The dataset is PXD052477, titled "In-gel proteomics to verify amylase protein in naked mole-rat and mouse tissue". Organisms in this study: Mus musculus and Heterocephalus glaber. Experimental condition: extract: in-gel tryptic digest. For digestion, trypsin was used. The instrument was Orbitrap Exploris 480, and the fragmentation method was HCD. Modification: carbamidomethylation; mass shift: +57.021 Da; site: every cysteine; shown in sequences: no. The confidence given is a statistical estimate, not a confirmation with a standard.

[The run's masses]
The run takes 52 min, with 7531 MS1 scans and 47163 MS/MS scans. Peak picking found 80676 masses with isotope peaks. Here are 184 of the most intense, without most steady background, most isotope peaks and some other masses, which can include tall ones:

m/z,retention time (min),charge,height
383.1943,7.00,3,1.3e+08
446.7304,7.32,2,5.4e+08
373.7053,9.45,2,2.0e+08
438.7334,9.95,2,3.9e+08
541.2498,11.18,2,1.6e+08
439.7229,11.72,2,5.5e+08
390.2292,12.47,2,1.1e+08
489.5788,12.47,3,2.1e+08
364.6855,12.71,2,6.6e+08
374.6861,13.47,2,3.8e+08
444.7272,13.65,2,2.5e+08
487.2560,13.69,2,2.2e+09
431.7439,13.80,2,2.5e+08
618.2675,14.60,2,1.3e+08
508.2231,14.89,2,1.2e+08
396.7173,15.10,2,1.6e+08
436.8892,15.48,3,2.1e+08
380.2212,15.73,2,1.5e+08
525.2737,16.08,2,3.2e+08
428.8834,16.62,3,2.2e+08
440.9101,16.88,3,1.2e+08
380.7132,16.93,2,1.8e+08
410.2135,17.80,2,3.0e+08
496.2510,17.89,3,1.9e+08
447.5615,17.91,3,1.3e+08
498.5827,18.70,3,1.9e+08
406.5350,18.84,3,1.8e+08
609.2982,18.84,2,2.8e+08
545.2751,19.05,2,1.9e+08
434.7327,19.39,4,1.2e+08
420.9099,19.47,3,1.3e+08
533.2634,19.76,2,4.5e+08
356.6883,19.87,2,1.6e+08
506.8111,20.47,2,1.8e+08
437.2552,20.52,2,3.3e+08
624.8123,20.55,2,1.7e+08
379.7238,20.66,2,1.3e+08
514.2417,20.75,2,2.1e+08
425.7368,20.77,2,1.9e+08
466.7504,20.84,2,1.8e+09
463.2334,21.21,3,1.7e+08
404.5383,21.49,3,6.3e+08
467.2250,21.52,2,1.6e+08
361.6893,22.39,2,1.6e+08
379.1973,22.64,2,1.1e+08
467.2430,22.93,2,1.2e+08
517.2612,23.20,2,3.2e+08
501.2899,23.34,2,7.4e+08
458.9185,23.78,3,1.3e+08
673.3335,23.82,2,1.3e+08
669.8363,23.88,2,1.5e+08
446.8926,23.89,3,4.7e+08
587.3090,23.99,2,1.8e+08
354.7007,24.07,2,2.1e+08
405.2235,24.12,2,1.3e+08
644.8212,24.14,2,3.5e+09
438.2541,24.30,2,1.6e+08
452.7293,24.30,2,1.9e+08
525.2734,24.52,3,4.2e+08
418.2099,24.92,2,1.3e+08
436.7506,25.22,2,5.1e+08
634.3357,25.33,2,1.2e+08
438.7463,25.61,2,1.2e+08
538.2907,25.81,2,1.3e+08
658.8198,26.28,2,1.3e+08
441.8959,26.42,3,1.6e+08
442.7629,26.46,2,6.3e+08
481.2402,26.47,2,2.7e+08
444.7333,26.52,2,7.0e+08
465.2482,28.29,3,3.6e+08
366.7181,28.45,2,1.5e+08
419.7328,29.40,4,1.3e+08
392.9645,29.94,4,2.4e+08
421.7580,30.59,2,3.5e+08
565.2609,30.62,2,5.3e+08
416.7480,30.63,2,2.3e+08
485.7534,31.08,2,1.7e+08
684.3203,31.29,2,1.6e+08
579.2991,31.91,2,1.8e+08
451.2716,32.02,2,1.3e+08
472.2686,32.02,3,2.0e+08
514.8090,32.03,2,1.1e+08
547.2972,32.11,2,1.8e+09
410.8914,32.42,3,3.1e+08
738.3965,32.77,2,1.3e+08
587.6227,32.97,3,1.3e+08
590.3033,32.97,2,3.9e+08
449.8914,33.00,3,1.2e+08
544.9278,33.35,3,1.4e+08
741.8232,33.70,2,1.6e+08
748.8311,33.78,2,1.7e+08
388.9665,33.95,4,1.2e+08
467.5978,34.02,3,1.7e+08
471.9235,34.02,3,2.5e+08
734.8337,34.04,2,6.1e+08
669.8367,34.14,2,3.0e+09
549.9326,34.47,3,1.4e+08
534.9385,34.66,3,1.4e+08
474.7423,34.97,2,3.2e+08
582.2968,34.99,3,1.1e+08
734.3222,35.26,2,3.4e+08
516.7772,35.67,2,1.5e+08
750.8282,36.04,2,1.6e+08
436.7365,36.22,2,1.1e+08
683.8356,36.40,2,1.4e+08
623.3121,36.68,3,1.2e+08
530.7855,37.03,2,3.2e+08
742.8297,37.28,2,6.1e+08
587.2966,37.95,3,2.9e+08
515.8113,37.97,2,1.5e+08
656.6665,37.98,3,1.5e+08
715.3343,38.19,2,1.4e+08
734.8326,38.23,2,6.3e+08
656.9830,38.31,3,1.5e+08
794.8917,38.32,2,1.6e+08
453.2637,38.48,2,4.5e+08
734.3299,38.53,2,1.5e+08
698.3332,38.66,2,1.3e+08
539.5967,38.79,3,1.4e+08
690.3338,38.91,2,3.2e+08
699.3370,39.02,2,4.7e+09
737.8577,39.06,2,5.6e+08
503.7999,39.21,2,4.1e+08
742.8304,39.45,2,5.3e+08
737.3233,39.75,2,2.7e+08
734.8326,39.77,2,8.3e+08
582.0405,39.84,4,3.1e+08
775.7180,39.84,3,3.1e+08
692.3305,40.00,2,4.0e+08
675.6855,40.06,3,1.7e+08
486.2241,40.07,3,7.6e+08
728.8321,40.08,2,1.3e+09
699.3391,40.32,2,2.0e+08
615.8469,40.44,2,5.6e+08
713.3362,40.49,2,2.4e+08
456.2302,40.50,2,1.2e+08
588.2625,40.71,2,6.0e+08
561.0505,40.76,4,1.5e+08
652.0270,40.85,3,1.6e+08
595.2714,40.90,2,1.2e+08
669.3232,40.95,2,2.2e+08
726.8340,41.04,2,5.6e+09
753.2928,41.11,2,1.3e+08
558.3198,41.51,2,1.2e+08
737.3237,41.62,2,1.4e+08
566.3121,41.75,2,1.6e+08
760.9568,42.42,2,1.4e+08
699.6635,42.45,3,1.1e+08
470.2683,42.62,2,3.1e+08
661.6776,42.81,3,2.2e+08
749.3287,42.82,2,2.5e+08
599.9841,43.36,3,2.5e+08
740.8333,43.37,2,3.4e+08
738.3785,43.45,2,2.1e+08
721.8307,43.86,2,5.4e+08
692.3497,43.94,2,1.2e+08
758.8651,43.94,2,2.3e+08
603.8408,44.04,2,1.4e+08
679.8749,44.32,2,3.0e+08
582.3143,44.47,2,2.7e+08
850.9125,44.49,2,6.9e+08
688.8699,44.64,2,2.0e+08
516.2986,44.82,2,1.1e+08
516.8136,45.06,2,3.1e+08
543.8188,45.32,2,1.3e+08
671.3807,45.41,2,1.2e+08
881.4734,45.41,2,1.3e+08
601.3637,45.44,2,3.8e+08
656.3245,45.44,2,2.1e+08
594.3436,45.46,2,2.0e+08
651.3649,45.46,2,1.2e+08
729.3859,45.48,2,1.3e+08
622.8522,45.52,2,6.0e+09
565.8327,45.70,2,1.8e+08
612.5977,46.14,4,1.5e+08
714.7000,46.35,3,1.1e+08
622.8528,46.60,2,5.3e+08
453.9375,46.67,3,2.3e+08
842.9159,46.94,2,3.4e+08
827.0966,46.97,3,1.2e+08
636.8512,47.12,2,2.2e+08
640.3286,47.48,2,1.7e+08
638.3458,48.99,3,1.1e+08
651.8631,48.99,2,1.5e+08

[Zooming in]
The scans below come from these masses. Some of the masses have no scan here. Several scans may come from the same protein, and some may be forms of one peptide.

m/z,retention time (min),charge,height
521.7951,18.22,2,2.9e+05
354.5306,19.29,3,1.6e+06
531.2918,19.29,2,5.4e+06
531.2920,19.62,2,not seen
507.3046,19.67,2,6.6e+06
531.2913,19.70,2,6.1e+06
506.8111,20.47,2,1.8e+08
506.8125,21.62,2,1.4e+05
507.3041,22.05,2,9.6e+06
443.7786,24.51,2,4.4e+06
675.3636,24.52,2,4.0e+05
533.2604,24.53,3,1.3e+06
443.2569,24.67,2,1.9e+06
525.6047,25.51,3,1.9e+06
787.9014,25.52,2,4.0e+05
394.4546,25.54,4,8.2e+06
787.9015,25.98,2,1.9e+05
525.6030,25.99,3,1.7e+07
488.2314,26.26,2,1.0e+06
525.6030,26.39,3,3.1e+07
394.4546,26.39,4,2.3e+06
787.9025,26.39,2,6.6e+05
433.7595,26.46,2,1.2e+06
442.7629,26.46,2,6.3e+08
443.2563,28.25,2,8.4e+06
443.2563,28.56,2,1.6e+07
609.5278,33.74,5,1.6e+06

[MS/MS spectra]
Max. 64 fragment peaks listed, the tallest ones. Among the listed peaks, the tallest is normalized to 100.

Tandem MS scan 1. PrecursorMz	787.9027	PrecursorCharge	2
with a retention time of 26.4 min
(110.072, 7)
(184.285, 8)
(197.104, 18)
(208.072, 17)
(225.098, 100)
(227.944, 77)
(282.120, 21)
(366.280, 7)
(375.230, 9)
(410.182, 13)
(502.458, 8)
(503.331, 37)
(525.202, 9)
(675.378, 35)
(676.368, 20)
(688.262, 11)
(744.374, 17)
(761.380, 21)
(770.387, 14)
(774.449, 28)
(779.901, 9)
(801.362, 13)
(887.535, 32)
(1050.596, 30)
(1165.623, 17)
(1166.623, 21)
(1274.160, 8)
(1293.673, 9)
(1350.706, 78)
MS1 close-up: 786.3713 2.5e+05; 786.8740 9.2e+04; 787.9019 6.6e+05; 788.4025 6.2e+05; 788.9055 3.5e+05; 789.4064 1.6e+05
Marked peaks:
mz,ion
375.230,y3 +LSR
503.331,y4 +K
675.378,y6 +GN(+0.98)
774.449,y7 +V
887.535,y8 +L
1050.596,y9 +Y
1165.623,y10 +D
1293.673,y11 +Q
1350.706,y12 +G
744.374,y13^2 +H
225.098,b2 +SH
282.120,b3 +G
410.182,b4 +Q
525.202,b5 +D
688.262,b6 +Y
801.362,b7 +L
197.104,a2
110.072,immonium H
1166.623,y10 isotope
Peptide call: SHGQDYLVGN(+0.98)KLSR - 0.98
Protein: Glutathione S-transferase (LOC101714852, G5BC72, Heterocephalus glaber)

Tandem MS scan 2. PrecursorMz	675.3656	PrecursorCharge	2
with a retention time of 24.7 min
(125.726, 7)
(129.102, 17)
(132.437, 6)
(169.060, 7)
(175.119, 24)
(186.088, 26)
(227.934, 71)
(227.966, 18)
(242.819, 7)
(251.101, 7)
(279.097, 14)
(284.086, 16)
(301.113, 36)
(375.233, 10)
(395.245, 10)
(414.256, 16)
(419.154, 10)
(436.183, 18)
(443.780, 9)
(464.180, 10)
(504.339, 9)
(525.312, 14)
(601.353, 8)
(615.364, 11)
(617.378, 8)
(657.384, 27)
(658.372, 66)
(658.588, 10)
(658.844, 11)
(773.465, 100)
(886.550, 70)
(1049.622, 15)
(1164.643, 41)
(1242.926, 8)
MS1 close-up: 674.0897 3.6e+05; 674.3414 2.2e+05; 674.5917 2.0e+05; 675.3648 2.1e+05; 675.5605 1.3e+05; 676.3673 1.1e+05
Marked peaks:
mz,ion
175.119,y1 +R
375.233,y3 +LS
617.378,y5 +NK
773.465,y7 +VG
886.550,y8 +L
443.780,y8^2
1049.622,y9 +Y
525.312,y9^2
1164.643,y10 +D
186.088,b2 +GQ
301.113,b3 +D
464.180,b4 +Y
169.060,b2-NH3
284.086,b3-NH3
436.183,a4
279.097,internal DY
Peptide call: GQDYLVGNKLSR - 0.99
Protein: Glutathione S-transferase (LOC101714852, G5BC72, Heterocephalus glaber)

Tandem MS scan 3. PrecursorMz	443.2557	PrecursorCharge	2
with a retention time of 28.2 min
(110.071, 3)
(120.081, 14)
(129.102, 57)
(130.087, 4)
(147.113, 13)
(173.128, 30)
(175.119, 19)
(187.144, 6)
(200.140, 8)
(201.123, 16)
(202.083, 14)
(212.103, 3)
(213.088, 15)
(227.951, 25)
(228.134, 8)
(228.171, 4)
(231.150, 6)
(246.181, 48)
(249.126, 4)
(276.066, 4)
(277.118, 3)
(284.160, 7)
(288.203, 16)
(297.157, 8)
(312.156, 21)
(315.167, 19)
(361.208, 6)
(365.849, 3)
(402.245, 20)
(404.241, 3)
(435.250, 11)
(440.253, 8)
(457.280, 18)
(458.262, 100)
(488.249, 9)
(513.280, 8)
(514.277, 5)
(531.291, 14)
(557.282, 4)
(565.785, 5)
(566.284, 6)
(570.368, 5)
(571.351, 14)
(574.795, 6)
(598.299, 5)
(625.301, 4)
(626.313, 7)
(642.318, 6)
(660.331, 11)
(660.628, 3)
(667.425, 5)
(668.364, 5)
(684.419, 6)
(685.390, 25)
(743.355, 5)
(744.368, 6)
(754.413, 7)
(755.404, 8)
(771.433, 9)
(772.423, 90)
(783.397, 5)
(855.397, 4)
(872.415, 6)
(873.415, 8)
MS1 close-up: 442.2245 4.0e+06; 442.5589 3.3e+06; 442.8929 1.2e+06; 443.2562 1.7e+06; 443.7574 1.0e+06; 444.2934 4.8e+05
Marked peaks:
mz,ion
147.113,y1 +K
246.181,y2 +V
361.208,y3 +N(+0.98)
458.262,y4 +P
571.351,y5 +L
685.390,y6 +N
772.423,y7 +S
201.123,b2 +IS
315.167,b3 +N
129.102,y1-H2O
130.087,y1-NH3
228.171,y2-H2O
440.253,y4-H2O
668.364,y6-NH3
754.413,y7-H2O
755.404,y7-NH3
297.157,b3-H2O
173.128,a2
200.140,internal NL-CO
202.083,internal SN
213.088,internal PN(+0.98)
228.134,internal NL
312.156,internal PN(+0.98)V
Peptide call: ISNLPN(+0.98)VK - 0.99
Protein: Glutathione S-transferase (LOC101714852, G5BC72, Heterocephalus glaber)

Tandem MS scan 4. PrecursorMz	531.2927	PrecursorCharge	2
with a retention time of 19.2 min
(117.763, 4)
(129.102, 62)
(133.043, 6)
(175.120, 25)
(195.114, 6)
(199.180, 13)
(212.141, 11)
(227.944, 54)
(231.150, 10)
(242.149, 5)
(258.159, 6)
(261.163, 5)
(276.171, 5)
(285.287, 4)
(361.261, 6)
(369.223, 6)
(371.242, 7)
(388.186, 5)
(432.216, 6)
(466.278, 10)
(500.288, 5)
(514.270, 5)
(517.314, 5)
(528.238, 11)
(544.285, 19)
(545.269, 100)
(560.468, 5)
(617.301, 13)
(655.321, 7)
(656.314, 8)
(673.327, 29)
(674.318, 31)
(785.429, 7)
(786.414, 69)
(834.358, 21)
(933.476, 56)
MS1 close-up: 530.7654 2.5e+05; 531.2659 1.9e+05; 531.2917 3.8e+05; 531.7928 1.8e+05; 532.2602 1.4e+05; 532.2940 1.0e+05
Marked peaks:
mz,ion
175.120,y1 +R
545.269,y5
673.327,y6 +Q
786.414,y7 +L
933.476,y8 +F
276.171,b2 +KF
517.314,b4 +LQ
528.238,y5-NH3
655.321,y6-H2O
258.159,b2-H2O
371.242,b3-H2O
500.288,b4-NH3
361.261,a3
242.149,internal LQ
Peptide call: KFLQPGSQ(+0.98)R - 0.95
Protein: Glutathione S-transferase (LOC101714852, G5BC72, Heterocephalus glaber) (or a close relative)

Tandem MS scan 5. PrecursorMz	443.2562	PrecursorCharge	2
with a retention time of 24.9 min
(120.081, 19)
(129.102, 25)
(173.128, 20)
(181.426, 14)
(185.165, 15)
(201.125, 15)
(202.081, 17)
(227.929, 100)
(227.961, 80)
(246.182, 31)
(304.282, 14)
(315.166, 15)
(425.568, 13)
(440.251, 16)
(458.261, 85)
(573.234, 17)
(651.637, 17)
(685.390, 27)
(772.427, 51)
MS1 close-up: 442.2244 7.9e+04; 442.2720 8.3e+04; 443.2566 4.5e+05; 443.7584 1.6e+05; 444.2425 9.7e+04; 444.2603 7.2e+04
Same precursor as scan 3, but 3 min earlier. Shared peaks include scan 3's b2, b3, y2, y4, y6 and y7.
Marked peaks:
mz,ion
246.182,y2 +VK
458.261,y4 +PN(+0.98)
685.390,y6 +NL
772.427,y7 +S
201.125,b2 +IS
315.166,b3 +N
129.102,y1-H2O
440.251,y4-H2O
173.128,a2
202.081,internal SN
Peptide call: ISNLPN(+0.98)VK - 0.98
Protein: Glutathione S-transferase (LOC101714852, G5BC72, Heterocephalus glaber)

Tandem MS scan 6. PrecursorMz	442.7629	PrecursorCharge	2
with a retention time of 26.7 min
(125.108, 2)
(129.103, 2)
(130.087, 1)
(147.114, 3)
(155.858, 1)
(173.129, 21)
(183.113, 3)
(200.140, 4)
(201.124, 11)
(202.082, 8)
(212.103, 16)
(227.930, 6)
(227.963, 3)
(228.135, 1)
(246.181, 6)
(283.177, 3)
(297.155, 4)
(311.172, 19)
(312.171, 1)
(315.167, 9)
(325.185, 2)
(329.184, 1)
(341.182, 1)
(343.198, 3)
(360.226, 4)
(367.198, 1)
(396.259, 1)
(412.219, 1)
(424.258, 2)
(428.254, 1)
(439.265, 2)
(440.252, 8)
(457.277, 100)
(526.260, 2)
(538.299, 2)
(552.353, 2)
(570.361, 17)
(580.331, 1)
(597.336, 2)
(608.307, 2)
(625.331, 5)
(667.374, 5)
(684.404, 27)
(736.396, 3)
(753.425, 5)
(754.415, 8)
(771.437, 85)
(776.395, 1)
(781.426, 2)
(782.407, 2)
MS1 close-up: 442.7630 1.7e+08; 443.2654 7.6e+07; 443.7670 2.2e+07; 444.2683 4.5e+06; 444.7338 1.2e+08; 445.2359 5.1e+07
Relative to scan 3, the neutral mass is about 0.99 Da lighter. The peaks in common include that scan's b2, b3, y1 and y2. Moved by the same mass: scan 3's y3 to 360.226, y4 to 457.277, y5 to 570.361, y6 to 684.404, y7 to 771.437.
Marked peaks:
mz,ion
147.114,y1 +K
246.181,y2 +V
360.226,y3 +N
457.277,y4 +P
570.361,y5 +L
684.404,y6 +N
771.437,y7 +S
201.124,b2 +IS
315.167,b3 +N
428.254,b4 +L
129.103,y1-H2O
130.087,y1-NH3
343.198,y3-NH3
439.265,y4-H2O
440.252,y4-NH3
667.374,y6-NH3
753.425,y7-H2O
754.415,y7-NH3
183.113,b2-H2O
297.155,b3-H2O
173.129,a2
200.140,internal NL-CO
202.082,internal SN
212.103,internal PN
228.135,internal NL
311.172,internal PNV
325.185,internal NLP
412.219,internal SNLP
424.258,internal LPNV
Peptide call: ISNLPNVK - 0.99
Protein: Glutathione S-transferase (LOC101714852, G5BC72, Heterocephalus glaber)

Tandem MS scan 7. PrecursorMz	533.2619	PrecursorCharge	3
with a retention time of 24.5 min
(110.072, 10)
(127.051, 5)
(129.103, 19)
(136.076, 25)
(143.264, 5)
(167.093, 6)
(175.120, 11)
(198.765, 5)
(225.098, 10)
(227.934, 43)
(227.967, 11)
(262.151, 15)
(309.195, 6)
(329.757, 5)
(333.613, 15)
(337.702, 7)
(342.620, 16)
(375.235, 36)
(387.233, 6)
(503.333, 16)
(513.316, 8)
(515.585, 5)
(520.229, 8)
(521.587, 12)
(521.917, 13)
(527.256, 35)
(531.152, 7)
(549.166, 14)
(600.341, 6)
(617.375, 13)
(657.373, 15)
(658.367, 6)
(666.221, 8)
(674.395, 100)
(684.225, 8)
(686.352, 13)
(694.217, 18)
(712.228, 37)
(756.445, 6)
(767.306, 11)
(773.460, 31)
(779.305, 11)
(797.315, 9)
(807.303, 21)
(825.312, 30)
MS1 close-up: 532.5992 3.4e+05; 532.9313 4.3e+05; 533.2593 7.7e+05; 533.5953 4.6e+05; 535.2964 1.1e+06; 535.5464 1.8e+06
Relative to scan 1, the neutral mass is about 22.97 Da heavier. Recurring here: that scan's b2, y3 and y4.
Marked peaks:
mz,ion
175.120,y1 +R
262.151,y2 +S
375.235,y3 +L
503.333,y4 +K
617.375,y5 +N
309.195,y5^2
674.395,y6 +G
337.702,y6^2
773.460,y7 +V
387.233,y7^2
225.098,b2 +SH
549.166,b5 +GQD(+23.96)
712.228,b6 +Y
825.312,b7 +L
600.341,y5-NH3
657.373,y6-NH3
756.445,y7-NH3
531.152,b5-H2O
694.217,b6-H2O
807.303,b7-H2O
797.315,a7
527.256,p-H2O^3
110.072,immonium H
136.076,immonium Y
Peptide call: SHGQDYLVGNKLSR with an aluminium ion in place of three protons (+23.958 Da); the site is not settled - 0.90
Protein: Glutathione S-transferase (LOC101714852, G5BC72, Heterocephalus glaber)

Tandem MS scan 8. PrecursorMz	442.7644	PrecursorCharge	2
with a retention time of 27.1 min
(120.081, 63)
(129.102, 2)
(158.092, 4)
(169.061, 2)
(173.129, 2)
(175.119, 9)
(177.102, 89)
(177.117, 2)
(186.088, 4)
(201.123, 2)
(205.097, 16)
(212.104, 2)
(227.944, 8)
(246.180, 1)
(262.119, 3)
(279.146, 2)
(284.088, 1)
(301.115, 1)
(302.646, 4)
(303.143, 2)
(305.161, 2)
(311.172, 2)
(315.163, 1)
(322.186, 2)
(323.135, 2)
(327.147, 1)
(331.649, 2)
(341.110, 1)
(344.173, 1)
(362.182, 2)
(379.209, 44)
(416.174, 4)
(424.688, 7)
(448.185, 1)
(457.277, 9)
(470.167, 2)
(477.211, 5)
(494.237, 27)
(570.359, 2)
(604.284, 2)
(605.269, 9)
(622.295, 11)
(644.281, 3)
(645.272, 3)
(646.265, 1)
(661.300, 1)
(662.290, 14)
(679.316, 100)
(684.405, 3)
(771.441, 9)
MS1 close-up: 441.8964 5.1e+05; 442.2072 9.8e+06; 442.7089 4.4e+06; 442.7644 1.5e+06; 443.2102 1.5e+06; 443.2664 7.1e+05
Same precursor as scan 6 and at about the same time. Recurring here: scan 6's b2, b3, y2, y4, y5, y6 and y7.
Marked peaks:
mz,ion
246.180,y2 +VK
457.277,y4 +PN
570.359,y5 +L
684.405,y6 +N
771.441,y7 +S
201.123,b2 +IS
315.163,b3 +N
129.102,y1-H2O
173.129,a2
Peptide call: ISNLPNVK - 0.90
Protein: Glutathione S-transferase (LOC101714852, G5BC72, Heterocephalus glaber)

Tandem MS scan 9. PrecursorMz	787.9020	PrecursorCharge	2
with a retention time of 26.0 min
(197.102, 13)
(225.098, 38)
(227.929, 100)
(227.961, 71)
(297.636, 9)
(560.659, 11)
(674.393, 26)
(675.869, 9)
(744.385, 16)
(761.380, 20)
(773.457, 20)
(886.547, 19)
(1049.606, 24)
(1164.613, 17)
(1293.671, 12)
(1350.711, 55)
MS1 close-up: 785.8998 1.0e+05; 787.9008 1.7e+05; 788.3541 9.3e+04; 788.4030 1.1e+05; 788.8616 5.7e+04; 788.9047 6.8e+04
The same precursor as scan 1 and at about the same time. A modification may sit on another residue here, which would move the fragments between the two sites. Shared peaks include scan 1's b2, y11, y12 and y13^2.
Marked peaks:
mz,ion
674.393,y6
773.457,y7 +V
886.547,y8 +L
1049.606,y9 +Y
1293.671,y11 +Q(+0.98)D
1350.711,y12 +G
744.385,y13^2 +H
225.098,b2 +SH
197.102,a2
Peptide call: SHGQ(+0.98)DYLVGNKLSR - 0.98
Protein: Glutathione S-transferase (LOC101714852, G5BC72, Heterocephalus glaber)

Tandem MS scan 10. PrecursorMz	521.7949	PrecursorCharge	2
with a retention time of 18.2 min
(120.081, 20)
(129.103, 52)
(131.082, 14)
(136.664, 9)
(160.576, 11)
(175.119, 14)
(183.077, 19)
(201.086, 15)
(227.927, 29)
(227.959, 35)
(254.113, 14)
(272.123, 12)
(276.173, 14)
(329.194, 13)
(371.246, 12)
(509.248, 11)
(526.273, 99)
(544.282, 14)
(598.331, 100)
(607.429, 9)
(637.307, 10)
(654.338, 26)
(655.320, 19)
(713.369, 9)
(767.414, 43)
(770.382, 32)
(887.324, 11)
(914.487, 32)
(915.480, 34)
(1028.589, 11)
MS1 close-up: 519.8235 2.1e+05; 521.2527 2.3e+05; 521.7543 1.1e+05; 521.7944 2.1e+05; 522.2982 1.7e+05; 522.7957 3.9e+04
Relative to scan 4, this peptide measures about 19.00 Da lighter. The peaks in common include scan 4's b2 and y1. Shifted by that mass: that scan's y5 to 526.273, y6 to 654.338, y7 to 767.414, y8 to 914.487.
Marked peaks:
mz,ion
175.119,y1 +R
526.273,y5
654.338,y6 +Q
767.414,y7 +L
914.487,y8 +F
276.173,b2 +KF
509.248,y5-NH3
637.307,y6-NH3
371.246,b3-H2O
120.081,immonium F
Peptide call: KFLQPGS(-18.01)QR - 0.85
Protein: Glutathione S-transferase (LOC101714852, G5BC72, Heterocephalus glaber) (or a close relative)

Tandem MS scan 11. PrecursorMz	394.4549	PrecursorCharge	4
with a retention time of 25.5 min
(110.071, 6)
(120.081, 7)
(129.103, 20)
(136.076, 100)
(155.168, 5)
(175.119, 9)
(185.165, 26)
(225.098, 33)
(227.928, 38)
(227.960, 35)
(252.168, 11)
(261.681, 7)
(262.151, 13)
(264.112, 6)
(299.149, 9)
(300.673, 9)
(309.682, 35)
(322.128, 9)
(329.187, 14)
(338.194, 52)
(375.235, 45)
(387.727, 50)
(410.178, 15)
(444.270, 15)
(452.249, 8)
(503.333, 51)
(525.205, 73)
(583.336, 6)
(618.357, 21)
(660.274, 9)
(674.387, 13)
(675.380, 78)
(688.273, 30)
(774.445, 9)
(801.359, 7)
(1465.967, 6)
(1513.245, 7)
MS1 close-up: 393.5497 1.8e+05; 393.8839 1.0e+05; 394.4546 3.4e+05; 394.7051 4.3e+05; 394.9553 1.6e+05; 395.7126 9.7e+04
The same neutral mass as scan 1, in a different charge state. Shared peaks include scan 1's b4, b5, b6, b7, y3, y4, y6 and y7.
Marked peaks:
mz,ion
175.119,y1 +R
262.151,y2 +S
375.235,y3 +L
503.333,y4 +K
252.168,y4^2
618.357,y5 +N(+0.98)
309.682,y5^2
675.380,y6 +G
338.194,y6^2
774.445,y7 +V
387.727,y7^2
444.270,y8^2 +L
225.098,b2 +SH
410.178,b4 +GQ
525.205,b5 +D
688.273,b6 +Y
801.359,b7 +L
300.673,y5-H2O^2
329.187,y6-H2O^2
264.112,b3-H2O
660.274,a6
110.071,immonium H
136.076,immonium Y
Peptide call: SHGQDYLVGN(+0.98)KLSR - 0.99
Protein: Glutathione S-transferase (LOC101714852, G5BC72, Heterocephalus glaber)

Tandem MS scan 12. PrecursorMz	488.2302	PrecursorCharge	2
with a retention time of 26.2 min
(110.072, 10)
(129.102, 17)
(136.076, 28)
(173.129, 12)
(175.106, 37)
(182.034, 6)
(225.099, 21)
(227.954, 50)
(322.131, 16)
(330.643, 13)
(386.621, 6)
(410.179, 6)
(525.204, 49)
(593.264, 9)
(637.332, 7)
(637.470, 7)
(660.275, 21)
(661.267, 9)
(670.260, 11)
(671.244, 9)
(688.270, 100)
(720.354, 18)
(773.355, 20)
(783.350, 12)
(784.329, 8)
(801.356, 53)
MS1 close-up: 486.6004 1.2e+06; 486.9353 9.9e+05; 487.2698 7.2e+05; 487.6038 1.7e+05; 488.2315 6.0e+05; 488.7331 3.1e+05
Relative to scan 11, the neutral mass is about 599.34 Da lighter. The peaks in common include that scan's b2, b4, b5, b6 and b7. Shifted by that mass: that scan's y7 to 175.106 (y2 here).
Marked peaks:
mz,ion
175.106,y2 +VG
225.099,b2 +SH
410.179,b4 +GQ
525.204,b5 +D
688.270,b6 +Y
801.356,b7 +L
670.260,b6-H2O
671.244,b6-NH3
783.350,b7-H2O
784.329,b7-NH3
660.275,a6
773.355,a7
110.072,immonium H
136.076,immonium Y
Peptide call: SHGQDYLVG - 0.99
Protein: Glutathione S-transferase (LOC101714852, G5BC72, Heterocephalus glaber) (or a close relative)

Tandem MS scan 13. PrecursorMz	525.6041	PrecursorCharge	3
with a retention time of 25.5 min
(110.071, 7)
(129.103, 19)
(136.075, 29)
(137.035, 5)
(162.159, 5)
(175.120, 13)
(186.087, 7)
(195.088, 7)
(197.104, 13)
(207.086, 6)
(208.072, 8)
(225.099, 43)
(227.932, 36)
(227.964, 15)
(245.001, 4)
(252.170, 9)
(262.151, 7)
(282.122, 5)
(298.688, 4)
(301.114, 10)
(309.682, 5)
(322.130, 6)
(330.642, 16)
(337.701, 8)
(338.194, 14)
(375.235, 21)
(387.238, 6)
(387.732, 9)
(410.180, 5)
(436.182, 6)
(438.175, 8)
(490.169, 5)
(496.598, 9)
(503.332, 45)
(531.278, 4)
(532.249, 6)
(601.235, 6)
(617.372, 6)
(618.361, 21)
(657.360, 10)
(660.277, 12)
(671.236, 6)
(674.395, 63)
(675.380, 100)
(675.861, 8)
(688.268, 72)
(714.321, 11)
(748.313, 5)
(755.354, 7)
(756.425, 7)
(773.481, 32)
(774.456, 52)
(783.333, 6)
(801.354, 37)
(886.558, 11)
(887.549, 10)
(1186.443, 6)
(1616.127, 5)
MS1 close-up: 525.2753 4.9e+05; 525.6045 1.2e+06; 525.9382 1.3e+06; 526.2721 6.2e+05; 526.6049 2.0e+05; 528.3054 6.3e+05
Same neutral mass as scan 11, in a different charge state and at about the same time. Shared peaks include scan 11's y4, y4^2, y5, y5^2, y6, y6^2, y7 and y7^2.
Marked peaks:
mz,ion
175.120,y1 +R
262.151,y2 +S
375.235,y3 +L
503.332,y4 +K
252.170,y4^2
618.361,y5 +N(+0.98)
309.682,y5^2
675.380,y6 +G
338.194,y6^2
774.456,y7 +V
387.732,y7^2
675.861,y12^2
225.099,b2 +SH
282.122,b3 +G
410.180,b4 +Q
688.268,b6 +DY
801.354,b7 +L
657.360,y6-H2O
207.086,b2-H2O
671.236,b6-NH3
783.333,b7-H2O
197.104,a2
660.277,a6
186.087,internal GQ
195.088,internal HG
301.114,internal GQD
438.175,internal HGQD
110.071,immonium H
136.075,immonium Y
Peptide call: SHGQDYLVGN(+0.98)KLSR - 0.99
Protein: Glutathione S-transferase (LOC101714852, G5BC72, Heterocephalus glaber)

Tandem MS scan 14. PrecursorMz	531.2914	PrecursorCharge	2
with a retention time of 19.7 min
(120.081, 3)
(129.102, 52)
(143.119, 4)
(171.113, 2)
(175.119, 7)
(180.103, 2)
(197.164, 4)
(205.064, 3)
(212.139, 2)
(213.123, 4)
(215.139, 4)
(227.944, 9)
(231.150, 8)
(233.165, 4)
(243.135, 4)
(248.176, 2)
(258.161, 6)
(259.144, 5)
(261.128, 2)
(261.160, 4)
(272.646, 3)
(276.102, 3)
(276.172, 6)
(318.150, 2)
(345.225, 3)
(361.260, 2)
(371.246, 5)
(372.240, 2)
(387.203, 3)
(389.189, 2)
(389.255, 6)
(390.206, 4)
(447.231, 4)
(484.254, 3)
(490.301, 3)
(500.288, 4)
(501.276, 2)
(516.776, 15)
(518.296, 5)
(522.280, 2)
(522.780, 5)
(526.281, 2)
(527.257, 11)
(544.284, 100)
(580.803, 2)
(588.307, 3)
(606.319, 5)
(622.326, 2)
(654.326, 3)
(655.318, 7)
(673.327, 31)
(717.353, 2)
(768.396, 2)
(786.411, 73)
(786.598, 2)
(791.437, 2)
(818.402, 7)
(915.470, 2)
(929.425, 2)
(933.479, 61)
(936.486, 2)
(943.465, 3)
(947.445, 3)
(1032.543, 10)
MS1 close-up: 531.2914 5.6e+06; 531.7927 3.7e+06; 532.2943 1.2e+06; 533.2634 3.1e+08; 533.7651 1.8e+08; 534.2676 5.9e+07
The same precursor as scan 4. A modification may sit on another residue here, which would move the fragments between the two sites. The peaks in common include that scan's b2, y1, y6, y7 and y8.
Marked peaks:
mz,ion
175.119,y1 +R
390.206,y3 +SQ
447.231,y4 +G
544.284,y5 +P
272.646,y5^2
673.327,y6 +Q(+0.98)
786.411,y7 +L
933.479,y8 +F
276.172,b2 +KF
389.255,b3 +L
518.296,b4 +Q(+0.98)
527.257,y5-NH3
655.318,y6-H2O
768.396,y7-H2O
915.470,y8-H2O
258.161,b2-H2O
259.144,b2-NH3
371.246,b3-H2O
500.288,b4-H2O
501.276,b4-NH3
248.176,a2
361.260,a3
490.301,a4
522.280,p-H2O^2
522.780,p-NH3^2
215.139,internal LQ(+0.98)-CO
233.165,internal FL-CO
243.135,internal LQ(+0.98)
261.160,internal FL
120.081,immonium F
Peptide call: KFLQ(+0.98)PGSQR - 0.99
Protein: Glutathione S-transferase (LOC101714852, G5BC72, Heterocephalus glaber) (or a close relative)

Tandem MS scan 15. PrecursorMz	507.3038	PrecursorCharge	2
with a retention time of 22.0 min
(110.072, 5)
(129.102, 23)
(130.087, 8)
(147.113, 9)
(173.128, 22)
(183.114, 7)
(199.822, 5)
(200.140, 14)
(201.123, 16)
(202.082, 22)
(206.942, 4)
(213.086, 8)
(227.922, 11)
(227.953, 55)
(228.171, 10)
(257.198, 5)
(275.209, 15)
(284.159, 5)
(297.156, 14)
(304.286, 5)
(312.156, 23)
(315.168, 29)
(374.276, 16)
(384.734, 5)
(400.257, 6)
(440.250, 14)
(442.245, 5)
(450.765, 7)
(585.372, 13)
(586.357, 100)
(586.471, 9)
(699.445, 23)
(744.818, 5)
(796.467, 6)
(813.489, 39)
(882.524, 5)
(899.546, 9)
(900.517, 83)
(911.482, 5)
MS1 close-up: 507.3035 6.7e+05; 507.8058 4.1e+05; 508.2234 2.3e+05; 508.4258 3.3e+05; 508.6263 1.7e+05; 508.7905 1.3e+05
Compared with scan 5, the neutral mass is about 128.10 Da heavier. Recurring here: that scan's b2 and b3. Shifted by that mass: that scan's y2 to 374.276 (y3 here), y4 to 586.357 (y5 here), y6 to 813.489 (y7 here), y7 to 900.517 (y8 here).
Marked peaks:
mz,ion
147.113,y1 +K
275.209,y2 +K
374.276,y3 +V
586.357,y5 +PN(+0.98)
699.445,y6 +L
813.489,y7 +N
900.517,y8 +S
450.765,y8^2
201.123,b2 +IS
315.168,b3 +N
129.102,y1-H2O
130.087,y1-NH3
257.198,y2-H2O
796.467,y7-NH3
442.245,y8-NH3^2
183.114,b2-H2O
297.156,b3-H2O
173.128,a2
202.082,internal SN
213.086,internal PN(+0.98)
228.171,internal VK
312.156,internal PN(+0.98)V
440.250,internal PN(+0.98)VK
Peptide call: ISNLPN(+0.98)VKK - 0.98
Protein: Glutathione S-transferase (LOC101714852, G5BC72, Heterocephalus glaber)

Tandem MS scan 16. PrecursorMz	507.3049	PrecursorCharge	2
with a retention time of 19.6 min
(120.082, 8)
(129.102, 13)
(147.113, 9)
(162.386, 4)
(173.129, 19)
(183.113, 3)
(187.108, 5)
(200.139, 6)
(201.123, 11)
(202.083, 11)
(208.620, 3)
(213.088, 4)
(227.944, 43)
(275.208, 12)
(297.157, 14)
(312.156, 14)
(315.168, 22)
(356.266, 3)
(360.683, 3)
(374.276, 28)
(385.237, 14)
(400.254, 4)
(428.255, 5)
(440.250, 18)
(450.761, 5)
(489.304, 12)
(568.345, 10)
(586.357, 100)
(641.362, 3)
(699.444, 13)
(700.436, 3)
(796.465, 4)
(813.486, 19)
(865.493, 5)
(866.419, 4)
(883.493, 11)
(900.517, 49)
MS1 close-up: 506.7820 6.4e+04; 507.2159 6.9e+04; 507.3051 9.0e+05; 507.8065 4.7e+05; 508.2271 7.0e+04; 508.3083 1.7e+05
The same precursor as scan 15, but 2 min earlier. The peaks in common include scan 15's y1, y2, y3, y5, y6, y7, y8 and y8^2.
Marked peaks:
mz,ion
147.113,y1 +K
275.208,y2 +K
374.276,y3 +V
489.304,y4 +N(+0.98)
586.357,y5 +P
699.444,y6 +L
813.486,y7 +N
900.517,y8 +S
450.761,y8^2
201.123,b2 +IS
315.168,b3 +N
428.255,b4 +L
129.102,y1-H2O
356.266,y3-H2O
796.465,y7-NH3
883.493,y8-NH3
183.113,b2-H2O
297.157,b3-H2O
173.129,a2
400.254,a4
202.083,internal SN
213.088,internal PN(+0.98)
312.156,internal PN(+0.98)V
440.250,internal PN(+0.98)VK
Peptide call: ISNLPN(+0.98)VKK - 0.99
Protein: Glutathione S-transferase (LOC101714852, G5BC72, Heterocephalus glaber)

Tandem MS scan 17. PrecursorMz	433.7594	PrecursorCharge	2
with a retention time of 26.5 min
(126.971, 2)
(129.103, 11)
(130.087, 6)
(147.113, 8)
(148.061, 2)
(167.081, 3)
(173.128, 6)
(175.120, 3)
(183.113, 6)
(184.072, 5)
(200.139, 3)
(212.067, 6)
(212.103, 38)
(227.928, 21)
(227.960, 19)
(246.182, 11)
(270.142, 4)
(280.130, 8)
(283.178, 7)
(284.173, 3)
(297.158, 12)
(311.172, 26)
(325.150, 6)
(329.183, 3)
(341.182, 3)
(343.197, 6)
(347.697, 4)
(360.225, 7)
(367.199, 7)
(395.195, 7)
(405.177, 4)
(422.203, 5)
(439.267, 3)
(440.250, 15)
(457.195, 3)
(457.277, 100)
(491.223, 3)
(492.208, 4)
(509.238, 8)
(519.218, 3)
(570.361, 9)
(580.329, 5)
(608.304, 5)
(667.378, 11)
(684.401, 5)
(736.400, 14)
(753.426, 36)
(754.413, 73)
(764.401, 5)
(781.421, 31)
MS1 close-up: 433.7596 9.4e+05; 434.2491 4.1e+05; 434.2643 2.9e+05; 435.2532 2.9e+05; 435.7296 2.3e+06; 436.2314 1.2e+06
Compared with scan 6, this peptide measures about 18.01 Da lighter. The peaks in common include scan 6's y1, y2, y3, y4, y5 and y6. Moved by the same mass: scan 6's b2 to 183.113, b3 to 297.158, y7 to 753.426.
Marked peaks:
mz,ion
147.113,y1 +K
246.182,y2 +V
360.225,y3 +N
457.277,y4 +P
570.361,y5 +L
684.401,y6 +N
753.426,y7 +S(-18.01)
183.113,b2 +IS(-18.01)
297.158,b3 +N
129.103,y1-H2O
130.087,y1-NH3
343.197,y3-NH3
439.267,y4-H2O
440.250,y4-NH3
667.378,y6-NH3
736.400,y7-NH3
280.130,b3-NH3
184.072,internal S(-18.01)N
212.103,internal PN
311.172,internal PNV
Peptide call: IS(-18.01)NLPNVK - 0.90
Protein: Glutathione S-transferase (LOC101714852, G5BC72, Heterocephalus glaber)

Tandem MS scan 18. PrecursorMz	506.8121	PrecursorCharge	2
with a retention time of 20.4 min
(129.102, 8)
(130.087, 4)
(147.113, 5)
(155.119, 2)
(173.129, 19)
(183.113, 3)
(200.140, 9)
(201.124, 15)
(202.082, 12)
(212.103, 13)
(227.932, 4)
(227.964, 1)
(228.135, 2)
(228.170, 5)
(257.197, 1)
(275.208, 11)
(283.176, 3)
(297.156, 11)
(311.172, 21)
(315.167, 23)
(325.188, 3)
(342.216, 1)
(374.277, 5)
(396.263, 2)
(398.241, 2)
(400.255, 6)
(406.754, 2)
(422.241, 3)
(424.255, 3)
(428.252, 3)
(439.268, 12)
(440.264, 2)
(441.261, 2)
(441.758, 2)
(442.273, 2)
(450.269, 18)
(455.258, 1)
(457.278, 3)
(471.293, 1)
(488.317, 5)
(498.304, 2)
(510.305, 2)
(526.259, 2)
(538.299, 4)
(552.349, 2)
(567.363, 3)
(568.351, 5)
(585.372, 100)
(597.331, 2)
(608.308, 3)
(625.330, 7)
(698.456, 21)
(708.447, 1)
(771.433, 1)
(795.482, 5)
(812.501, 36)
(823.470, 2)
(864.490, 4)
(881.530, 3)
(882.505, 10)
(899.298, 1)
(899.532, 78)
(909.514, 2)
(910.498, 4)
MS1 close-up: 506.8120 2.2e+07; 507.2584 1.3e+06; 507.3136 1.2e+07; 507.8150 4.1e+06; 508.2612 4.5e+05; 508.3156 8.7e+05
Relative to scan 15, the neutral mass is about 0.98 Da lighter. Shared peaks include that scan's b2, b3, y1, y2 and y3. Shifted by that mass, divided by the ion's charge: scan 15's y5 to 585.372, y6 to 698.456, y7 to 812.501, y8 to 899.532, y8^2 to 450.269.
Marked peaks:
mz,ion
147.113,y1 +K
275.208,y2 +K
374.277,y3 +V
488.317,y4 +N
585.372,y5 +P
698.456,y6 +L
812.501,y7 +N
406.754,y7^2
899.532,y8 +S
450.269,y8^2
201.124,b2 +IS
315.167,b3 +N
428.252,b4 +L
129.102,y1-H2O
130.087,y1-NH3
257.197,y2-H2O
471.293,y4-NH3
568.351,y5-NH3
398.241,y7-NH3^2
882.505,y8-NH3
441.261,y8-H2O^2
441.758,y8-NH3^2
183.113,b2-H2O
297.156,b3-H2O
173.129,a2
400.255,a4
498.304,p-NH3^2
200.140,internal NL-CO
202.082,internal SN
212.103,internal PN
228.135,internal NL
228.170,internal VK
311.172,internal PNV
325.188,internal NLP
342.216,internal NVK
424.255,internal LPNV
439.268,internal PNVK
Peptide call: ISNLPNVKK - 0.99
Protein: Glutathione S-transferase (LOC101714852, G5BC72, Heterocephalus glaber)

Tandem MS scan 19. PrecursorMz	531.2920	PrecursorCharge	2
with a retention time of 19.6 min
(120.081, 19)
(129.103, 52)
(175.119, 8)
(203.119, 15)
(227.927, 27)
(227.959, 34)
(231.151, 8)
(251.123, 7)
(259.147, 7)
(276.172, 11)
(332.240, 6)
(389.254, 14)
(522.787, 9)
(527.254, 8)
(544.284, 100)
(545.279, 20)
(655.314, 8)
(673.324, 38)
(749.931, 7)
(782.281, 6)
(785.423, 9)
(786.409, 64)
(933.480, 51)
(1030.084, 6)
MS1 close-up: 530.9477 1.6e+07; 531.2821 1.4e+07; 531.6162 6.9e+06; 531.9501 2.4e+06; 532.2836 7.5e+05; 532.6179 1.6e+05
The same precursor as scan 14 and at about the same time. Shared peaks include scan 14's b2, b3, y1, y5, y6, y7 and y8.
Marked peaks:
mz,ion
175.119,y1 +R
544.284,y5
673.324,y6 +Q(+0.98)
786.409,y7 +L
933.480,y8 +F
276.172,b2 +KF
389.254,b3 +L
527.254,y5-NH3
655.314,y6-H2O
259.147,b2-NH3
120.081,immonium F
Peptide call: KFLQ(+0.98)PGSQR - 0.99
Protein: Glutathione S-transferase (LOC101714852, G5BC72, Heterocephalus glaber) (or a close relative)

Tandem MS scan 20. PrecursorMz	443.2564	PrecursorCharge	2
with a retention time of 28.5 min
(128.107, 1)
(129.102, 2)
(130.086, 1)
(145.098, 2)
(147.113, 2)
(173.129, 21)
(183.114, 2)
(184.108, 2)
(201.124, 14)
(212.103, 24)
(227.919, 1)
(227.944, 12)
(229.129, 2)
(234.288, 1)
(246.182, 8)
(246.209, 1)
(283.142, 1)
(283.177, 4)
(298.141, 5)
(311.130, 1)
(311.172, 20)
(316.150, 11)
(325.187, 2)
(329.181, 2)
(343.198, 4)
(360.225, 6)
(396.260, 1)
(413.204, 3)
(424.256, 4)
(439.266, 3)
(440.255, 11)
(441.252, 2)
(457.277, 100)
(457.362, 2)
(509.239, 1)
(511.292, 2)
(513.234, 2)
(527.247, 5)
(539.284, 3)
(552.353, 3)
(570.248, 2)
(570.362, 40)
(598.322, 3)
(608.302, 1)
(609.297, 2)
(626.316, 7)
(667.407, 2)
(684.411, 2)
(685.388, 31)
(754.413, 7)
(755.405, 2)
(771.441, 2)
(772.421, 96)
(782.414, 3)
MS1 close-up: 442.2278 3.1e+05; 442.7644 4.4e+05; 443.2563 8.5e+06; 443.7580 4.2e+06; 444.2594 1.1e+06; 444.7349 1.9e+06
Same precursor as scan 5, but 4 min later. A modification may sit on another residue here, which would move the fragments between the two sites. Shared peaks include scan 5's b2, y2, y6 and y7.
Marked peaks:
mz,ion
147.113,y1 +K
246.182,y2 +V
360.225,y3 +N
457.277,y4 +P
570.362,y5 +L
685.388,y6 +N(+0.98)
343.198,y6^2
772.421,y7 +S
201.124,b2 +IS
316.150,b3 +N(+0.98)
129.102,y1-H2O
130.086,y1-NH3
439.266,y4-H2O
440.255,y4-NH3
754.413,y7-H2O
183.114,b2-H2O
298.141,b3-H2O
173.129,a2
184.108,internal PN-CO
212.103,internal PN
311.172,internal PNV
325.187,internal LPN
413.204,internal SN(+0.98)LP
424.256,internal LPNV
Peptide call: ISN(+0.98)LPNVK - 0.99
Protein: Glutathione S-transferase (LOC101714852, G5BC72, Heterocephalus glaber)

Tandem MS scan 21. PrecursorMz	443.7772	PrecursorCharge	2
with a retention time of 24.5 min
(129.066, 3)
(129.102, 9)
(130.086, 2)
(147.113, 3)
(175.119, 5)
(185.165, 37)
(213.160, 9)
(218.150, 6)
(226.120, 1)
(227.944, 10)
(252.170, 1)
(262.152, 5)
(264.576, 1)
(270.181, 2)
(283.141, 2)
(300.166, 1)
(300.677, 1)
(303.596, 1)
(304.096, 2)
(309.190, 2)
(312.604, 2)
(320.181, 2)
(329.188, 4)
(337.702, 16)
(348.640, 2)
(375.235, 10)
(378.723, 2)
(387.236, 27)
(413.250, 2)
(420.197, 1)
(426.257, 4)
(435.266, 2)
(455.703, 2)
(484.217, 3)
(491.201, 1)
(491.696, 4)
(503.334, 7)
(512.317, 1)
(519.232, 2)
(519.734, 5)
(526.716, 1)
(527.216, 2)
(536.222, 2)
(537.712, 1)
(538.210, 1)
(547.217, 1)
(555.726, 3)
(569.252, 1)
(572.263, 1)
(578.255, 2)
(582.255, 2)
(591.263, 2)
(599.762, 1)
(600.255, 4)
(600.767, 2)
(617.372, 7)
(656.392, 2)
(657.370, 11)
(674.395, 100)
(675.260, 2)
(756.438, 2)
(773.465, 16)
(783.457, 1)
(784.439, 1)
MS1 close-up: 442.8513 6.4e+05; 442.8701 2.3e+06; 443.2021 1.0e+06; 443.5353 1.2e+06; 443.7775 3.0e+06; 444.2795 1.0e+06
Against scan 2, this peptide measures about 463.18 Da lighter. The two peak together, so the shorter may have broken off the longer in the ion source. Recurring here: that scan's y1, y3, y5 and y7.
Marked peaks:
mz,ion
175.119,y1 +R
262.152,y2 +S
375.235,y3 +L
503.334,y4 +K
252.170,y4^2
617.372,y5 +N
309.190,y5^2
674.395,y6 +G
337.702,y6^2
773.465,y7 +V
387.236,y7^2
213.160,b2 +LV
270.181,b3 +G
512.317,b5 +NK
300.677,y5-NH3^2
656.392,y6-H2O
657.370,y6-NH3
329.188,y6-NH3^2
756.438,y7-NH3
378.723,y7-NH3^2
185.165,a2
435.266,p-NH3^2
300.166,internal GNK
413.250,internal GNKL
Peptide call: LVGNKLSR - 0.99
Protein: Glutathione S-transferase (LOC101714852, G5BC72, Heterocephalus glaber)

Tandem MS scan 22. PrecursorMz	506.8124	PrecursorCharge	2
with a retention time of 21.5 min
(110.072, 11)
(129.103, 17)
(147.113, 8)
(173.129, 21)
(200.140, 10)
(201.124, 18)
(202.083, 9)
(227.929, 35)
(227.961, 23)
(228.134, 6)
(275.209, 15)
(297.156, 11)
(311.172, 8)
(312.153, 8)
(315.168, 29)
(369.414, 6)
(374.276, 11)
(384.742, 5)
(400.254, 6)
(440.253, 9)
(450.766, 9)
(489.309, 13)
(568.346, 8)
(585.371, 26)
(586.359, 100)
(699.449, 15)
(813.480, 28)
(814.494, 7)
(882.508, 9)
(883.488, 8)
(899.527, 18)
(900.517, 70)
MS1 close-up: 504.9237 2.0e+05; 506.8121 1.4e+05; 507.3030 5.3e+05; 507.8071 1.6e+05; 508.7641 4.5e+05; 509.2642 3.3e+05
Same precursor as scan 18. Recurring here: scan 18's b2, b3, y1, y2, y3, y5 and y8.
Marked peaks:
mz,ion
147.113,y1 +K
275.209,y2 +K
374.276,y3 +V
585.371,y5 +PN
899.527,y8 +SNL
201.124,b2 +IS
315.168,b3 +N
129.103,y1-H2O
568.346,y5-NH3
882.508,y8-NH3
297.156,b3-H2O
173.129,a2
311.172,internal PNV
Peptide call: ISNLPNVKK - 0.99
Protein: Glutathione S-transferase (LOC101714852, G5BC72, Heterocephalus glaber)

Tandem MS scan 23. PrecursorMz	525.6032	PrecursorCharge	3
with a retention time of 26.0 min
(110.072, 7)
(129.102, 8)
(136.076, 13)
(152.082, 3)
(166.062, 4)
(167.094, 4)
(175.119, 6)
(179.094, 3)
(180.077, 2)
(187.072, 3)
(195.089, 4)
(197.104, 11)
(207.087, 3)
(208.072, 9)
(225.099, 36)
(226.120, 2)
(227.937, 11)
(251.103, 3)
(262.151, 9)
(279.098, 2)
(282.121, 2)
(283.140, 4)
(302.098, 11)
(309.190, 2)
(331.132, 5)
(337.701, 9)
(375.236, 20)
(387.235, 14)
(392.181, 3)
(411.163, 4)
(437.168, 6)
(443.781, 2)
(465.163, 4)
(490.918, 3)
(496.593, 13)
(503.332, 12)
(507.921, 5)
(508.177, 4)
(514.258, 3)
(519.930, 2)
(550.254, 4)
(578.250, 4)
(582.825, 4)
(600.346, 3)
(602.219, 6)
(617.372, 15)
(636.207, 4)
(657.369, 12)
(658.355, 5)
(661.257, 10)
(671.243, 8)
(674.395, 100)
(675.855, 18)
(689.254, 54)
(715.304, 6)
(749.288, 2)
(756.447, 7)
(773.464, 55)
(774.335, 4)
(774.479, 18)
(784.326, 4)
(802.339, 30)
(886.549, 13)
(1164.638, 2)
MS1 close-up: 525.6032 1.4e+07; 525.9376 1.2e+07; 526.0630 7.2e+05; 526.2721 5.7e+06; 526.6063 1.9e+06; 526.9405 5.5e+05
Same neutral mass as scan 9, in a different charge state and at about the same time. Shared peaks include that scan's b2, y6, y7 and y8.
Marked peaks:
mz,ion
175.119,y1 +R
262.151,y2 +S
375.236,y3 +L
503.332,y4 +K
617.372,y5 +N
309.190,y5^2
674.395,y6 +G
337.701,y6^2
773.464,y7 +V
387.235,y7^2
886.549,y8 +L
443.781,y8^2
1164.638,y10 +DY
582.825,y10^2
675.855,y12^2 +GQ(+0.98)
496.593,y13^3 +H
225.099,b2 +SH
282.121,b3 +G
411.163,b4 +Q(+0.98)
689.254,b6 +DY
802.339,b7 +L
600.346,y5-NH3
657.369,y6-NH3
207.087,b2-H2O
508.177,b5-H2O
671.243,b6-H2O
784.326,b7-H2O
197.104,a2
661.257,a6
519.930,p-NH3^3
167.094,internal HG-CO
187.072,internal GQ(+0.98)
195.089,internal HG
251.103,internal DY-CO
279.098,internal DY
302.098,internal GQ(+0.98)D
392.181,internal DYL
465.163,internal GQ(+0.98)DY
110.072,immonium H
136.076,immonium Y
Peptide call: SHGQ(+0.98)DYLVGNKLSR - 0.99
Protein: Glutathione S-transferase (LOC101714852, G5BC72, Heterocephalus glaber)

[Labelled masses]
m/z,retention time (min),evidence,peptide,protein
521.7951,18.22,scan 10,KFLQPGS(-18.01)QR,Glutathione S-transferase (G5BC72) (or a close relative)
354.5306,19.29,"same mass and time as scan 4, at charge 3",KFLQPGSQ(+0.98)R,Glutathione S-transferase (G5BC72) (or a close relative)
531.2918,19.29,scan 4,KFLQPGSQ(+0.98)R,Glutathione S-transferase (G5BC72) (or a close relative)
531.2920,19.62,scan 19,KFLQ(+0.98)PGSQR,Glutathione S-transferase (G5BC72) (or a close relative)
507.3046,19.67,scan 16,ISNLPN(+0.98)VKK,Glutathione S-transferase (G5BC72)
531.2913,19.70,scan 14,KFLQ(+0.98)PGSQR,Glutathione S-transferase (G5BC72) (or a close relative)
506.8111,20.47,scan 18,ISNLPNVKK,Glutathione S-transferase (G5BC72)
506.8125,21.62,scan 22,ISNLPNVKK,Glutathione S-transferase (G5BC72)
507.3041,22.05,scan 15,ISNLPN(+0.98)VKK,Glutathione S-transferase (G5BC72)
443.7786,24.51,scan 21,LVGNKLSR,Glutathione S-transferase (G5BC72)
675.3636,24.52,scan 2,GQDYLVGNKLSR,Glutathione S-transferase (G5BC72)
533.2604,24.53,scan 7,SHGQDYLVGNKLSR with an aluminium ion in place of three protons (+23.958 Da); the site is not settled,Glutathione S-transferase (G5BC72)
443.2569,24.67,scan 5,ISNLPN(+0.98)VK,Glutathione S-transferase (G5BC72)
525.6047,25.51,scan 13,SHGQDYLVGN(+0.98)KLSR,Glutathione S-transferase (G5BC72)
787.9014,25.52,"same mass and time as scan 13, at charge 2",SHGQDYLVGN(+0.98)KLSR,Glutathione S-transferase (G5BC72)
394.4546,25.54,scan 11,SHGQDYLVGN(+0.98)KLSR,Glutathione S-transferase (G5BC72)
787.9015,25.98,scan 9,SHGQ(+0.98)DYLVGNKLSR,Glutathione S-transferase (G5BC72)
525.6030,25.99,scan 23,SHGQ(+0.98)DYLVGNKLSR,Glutathione S-transferase (G5BC72)
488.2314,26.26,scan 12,SHGQDYLVG,Glutathione S-transferase (G5BC72) (or a close relative)
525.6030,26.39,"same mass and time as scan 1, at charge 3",SHGQDYLVGN(+0.98)KLSR,Glutathione S-transferase (G5BC72)
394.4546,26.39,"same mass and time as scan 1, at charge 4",SHGQDYLVGN(+0.98)KLSR,Glutathione S-transferase (G5BC72)
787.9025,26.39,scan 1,SHGQDYLVGN(+0.98)KLSR,Glutathione S-transferase (G5BC72)
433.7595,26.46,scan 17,IS(-18.01)NLPNVK,Glutathione S-transferase (G5BC72)
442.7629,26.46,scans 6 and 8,ISNLPNVK,Glutathione S-transferase (G5BC72)
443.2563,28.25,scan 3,ISNLPN(+0.98)VK,Glutathione S-transferase (G5BC72)
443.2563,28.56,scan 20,ISN(+0.98)LPNVK,Glutathione S-transferase (G5BC72)
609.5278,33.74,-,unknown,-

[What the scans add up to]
- Scans 1, 2, 3, 4, 5, 6, 7, 8, 9, 10, 11, 12, 13, 14, 15, 16, 17, 18, 19, 20, 21, 22 and 23: 7 peptides of Glutathione S-transferase (LOC101714852, G5BC72, Heterocephalus glaber). These scans cover residues 142-155 and 188-204 of its 222 residues. 2 of the peptides could also come from a close relative.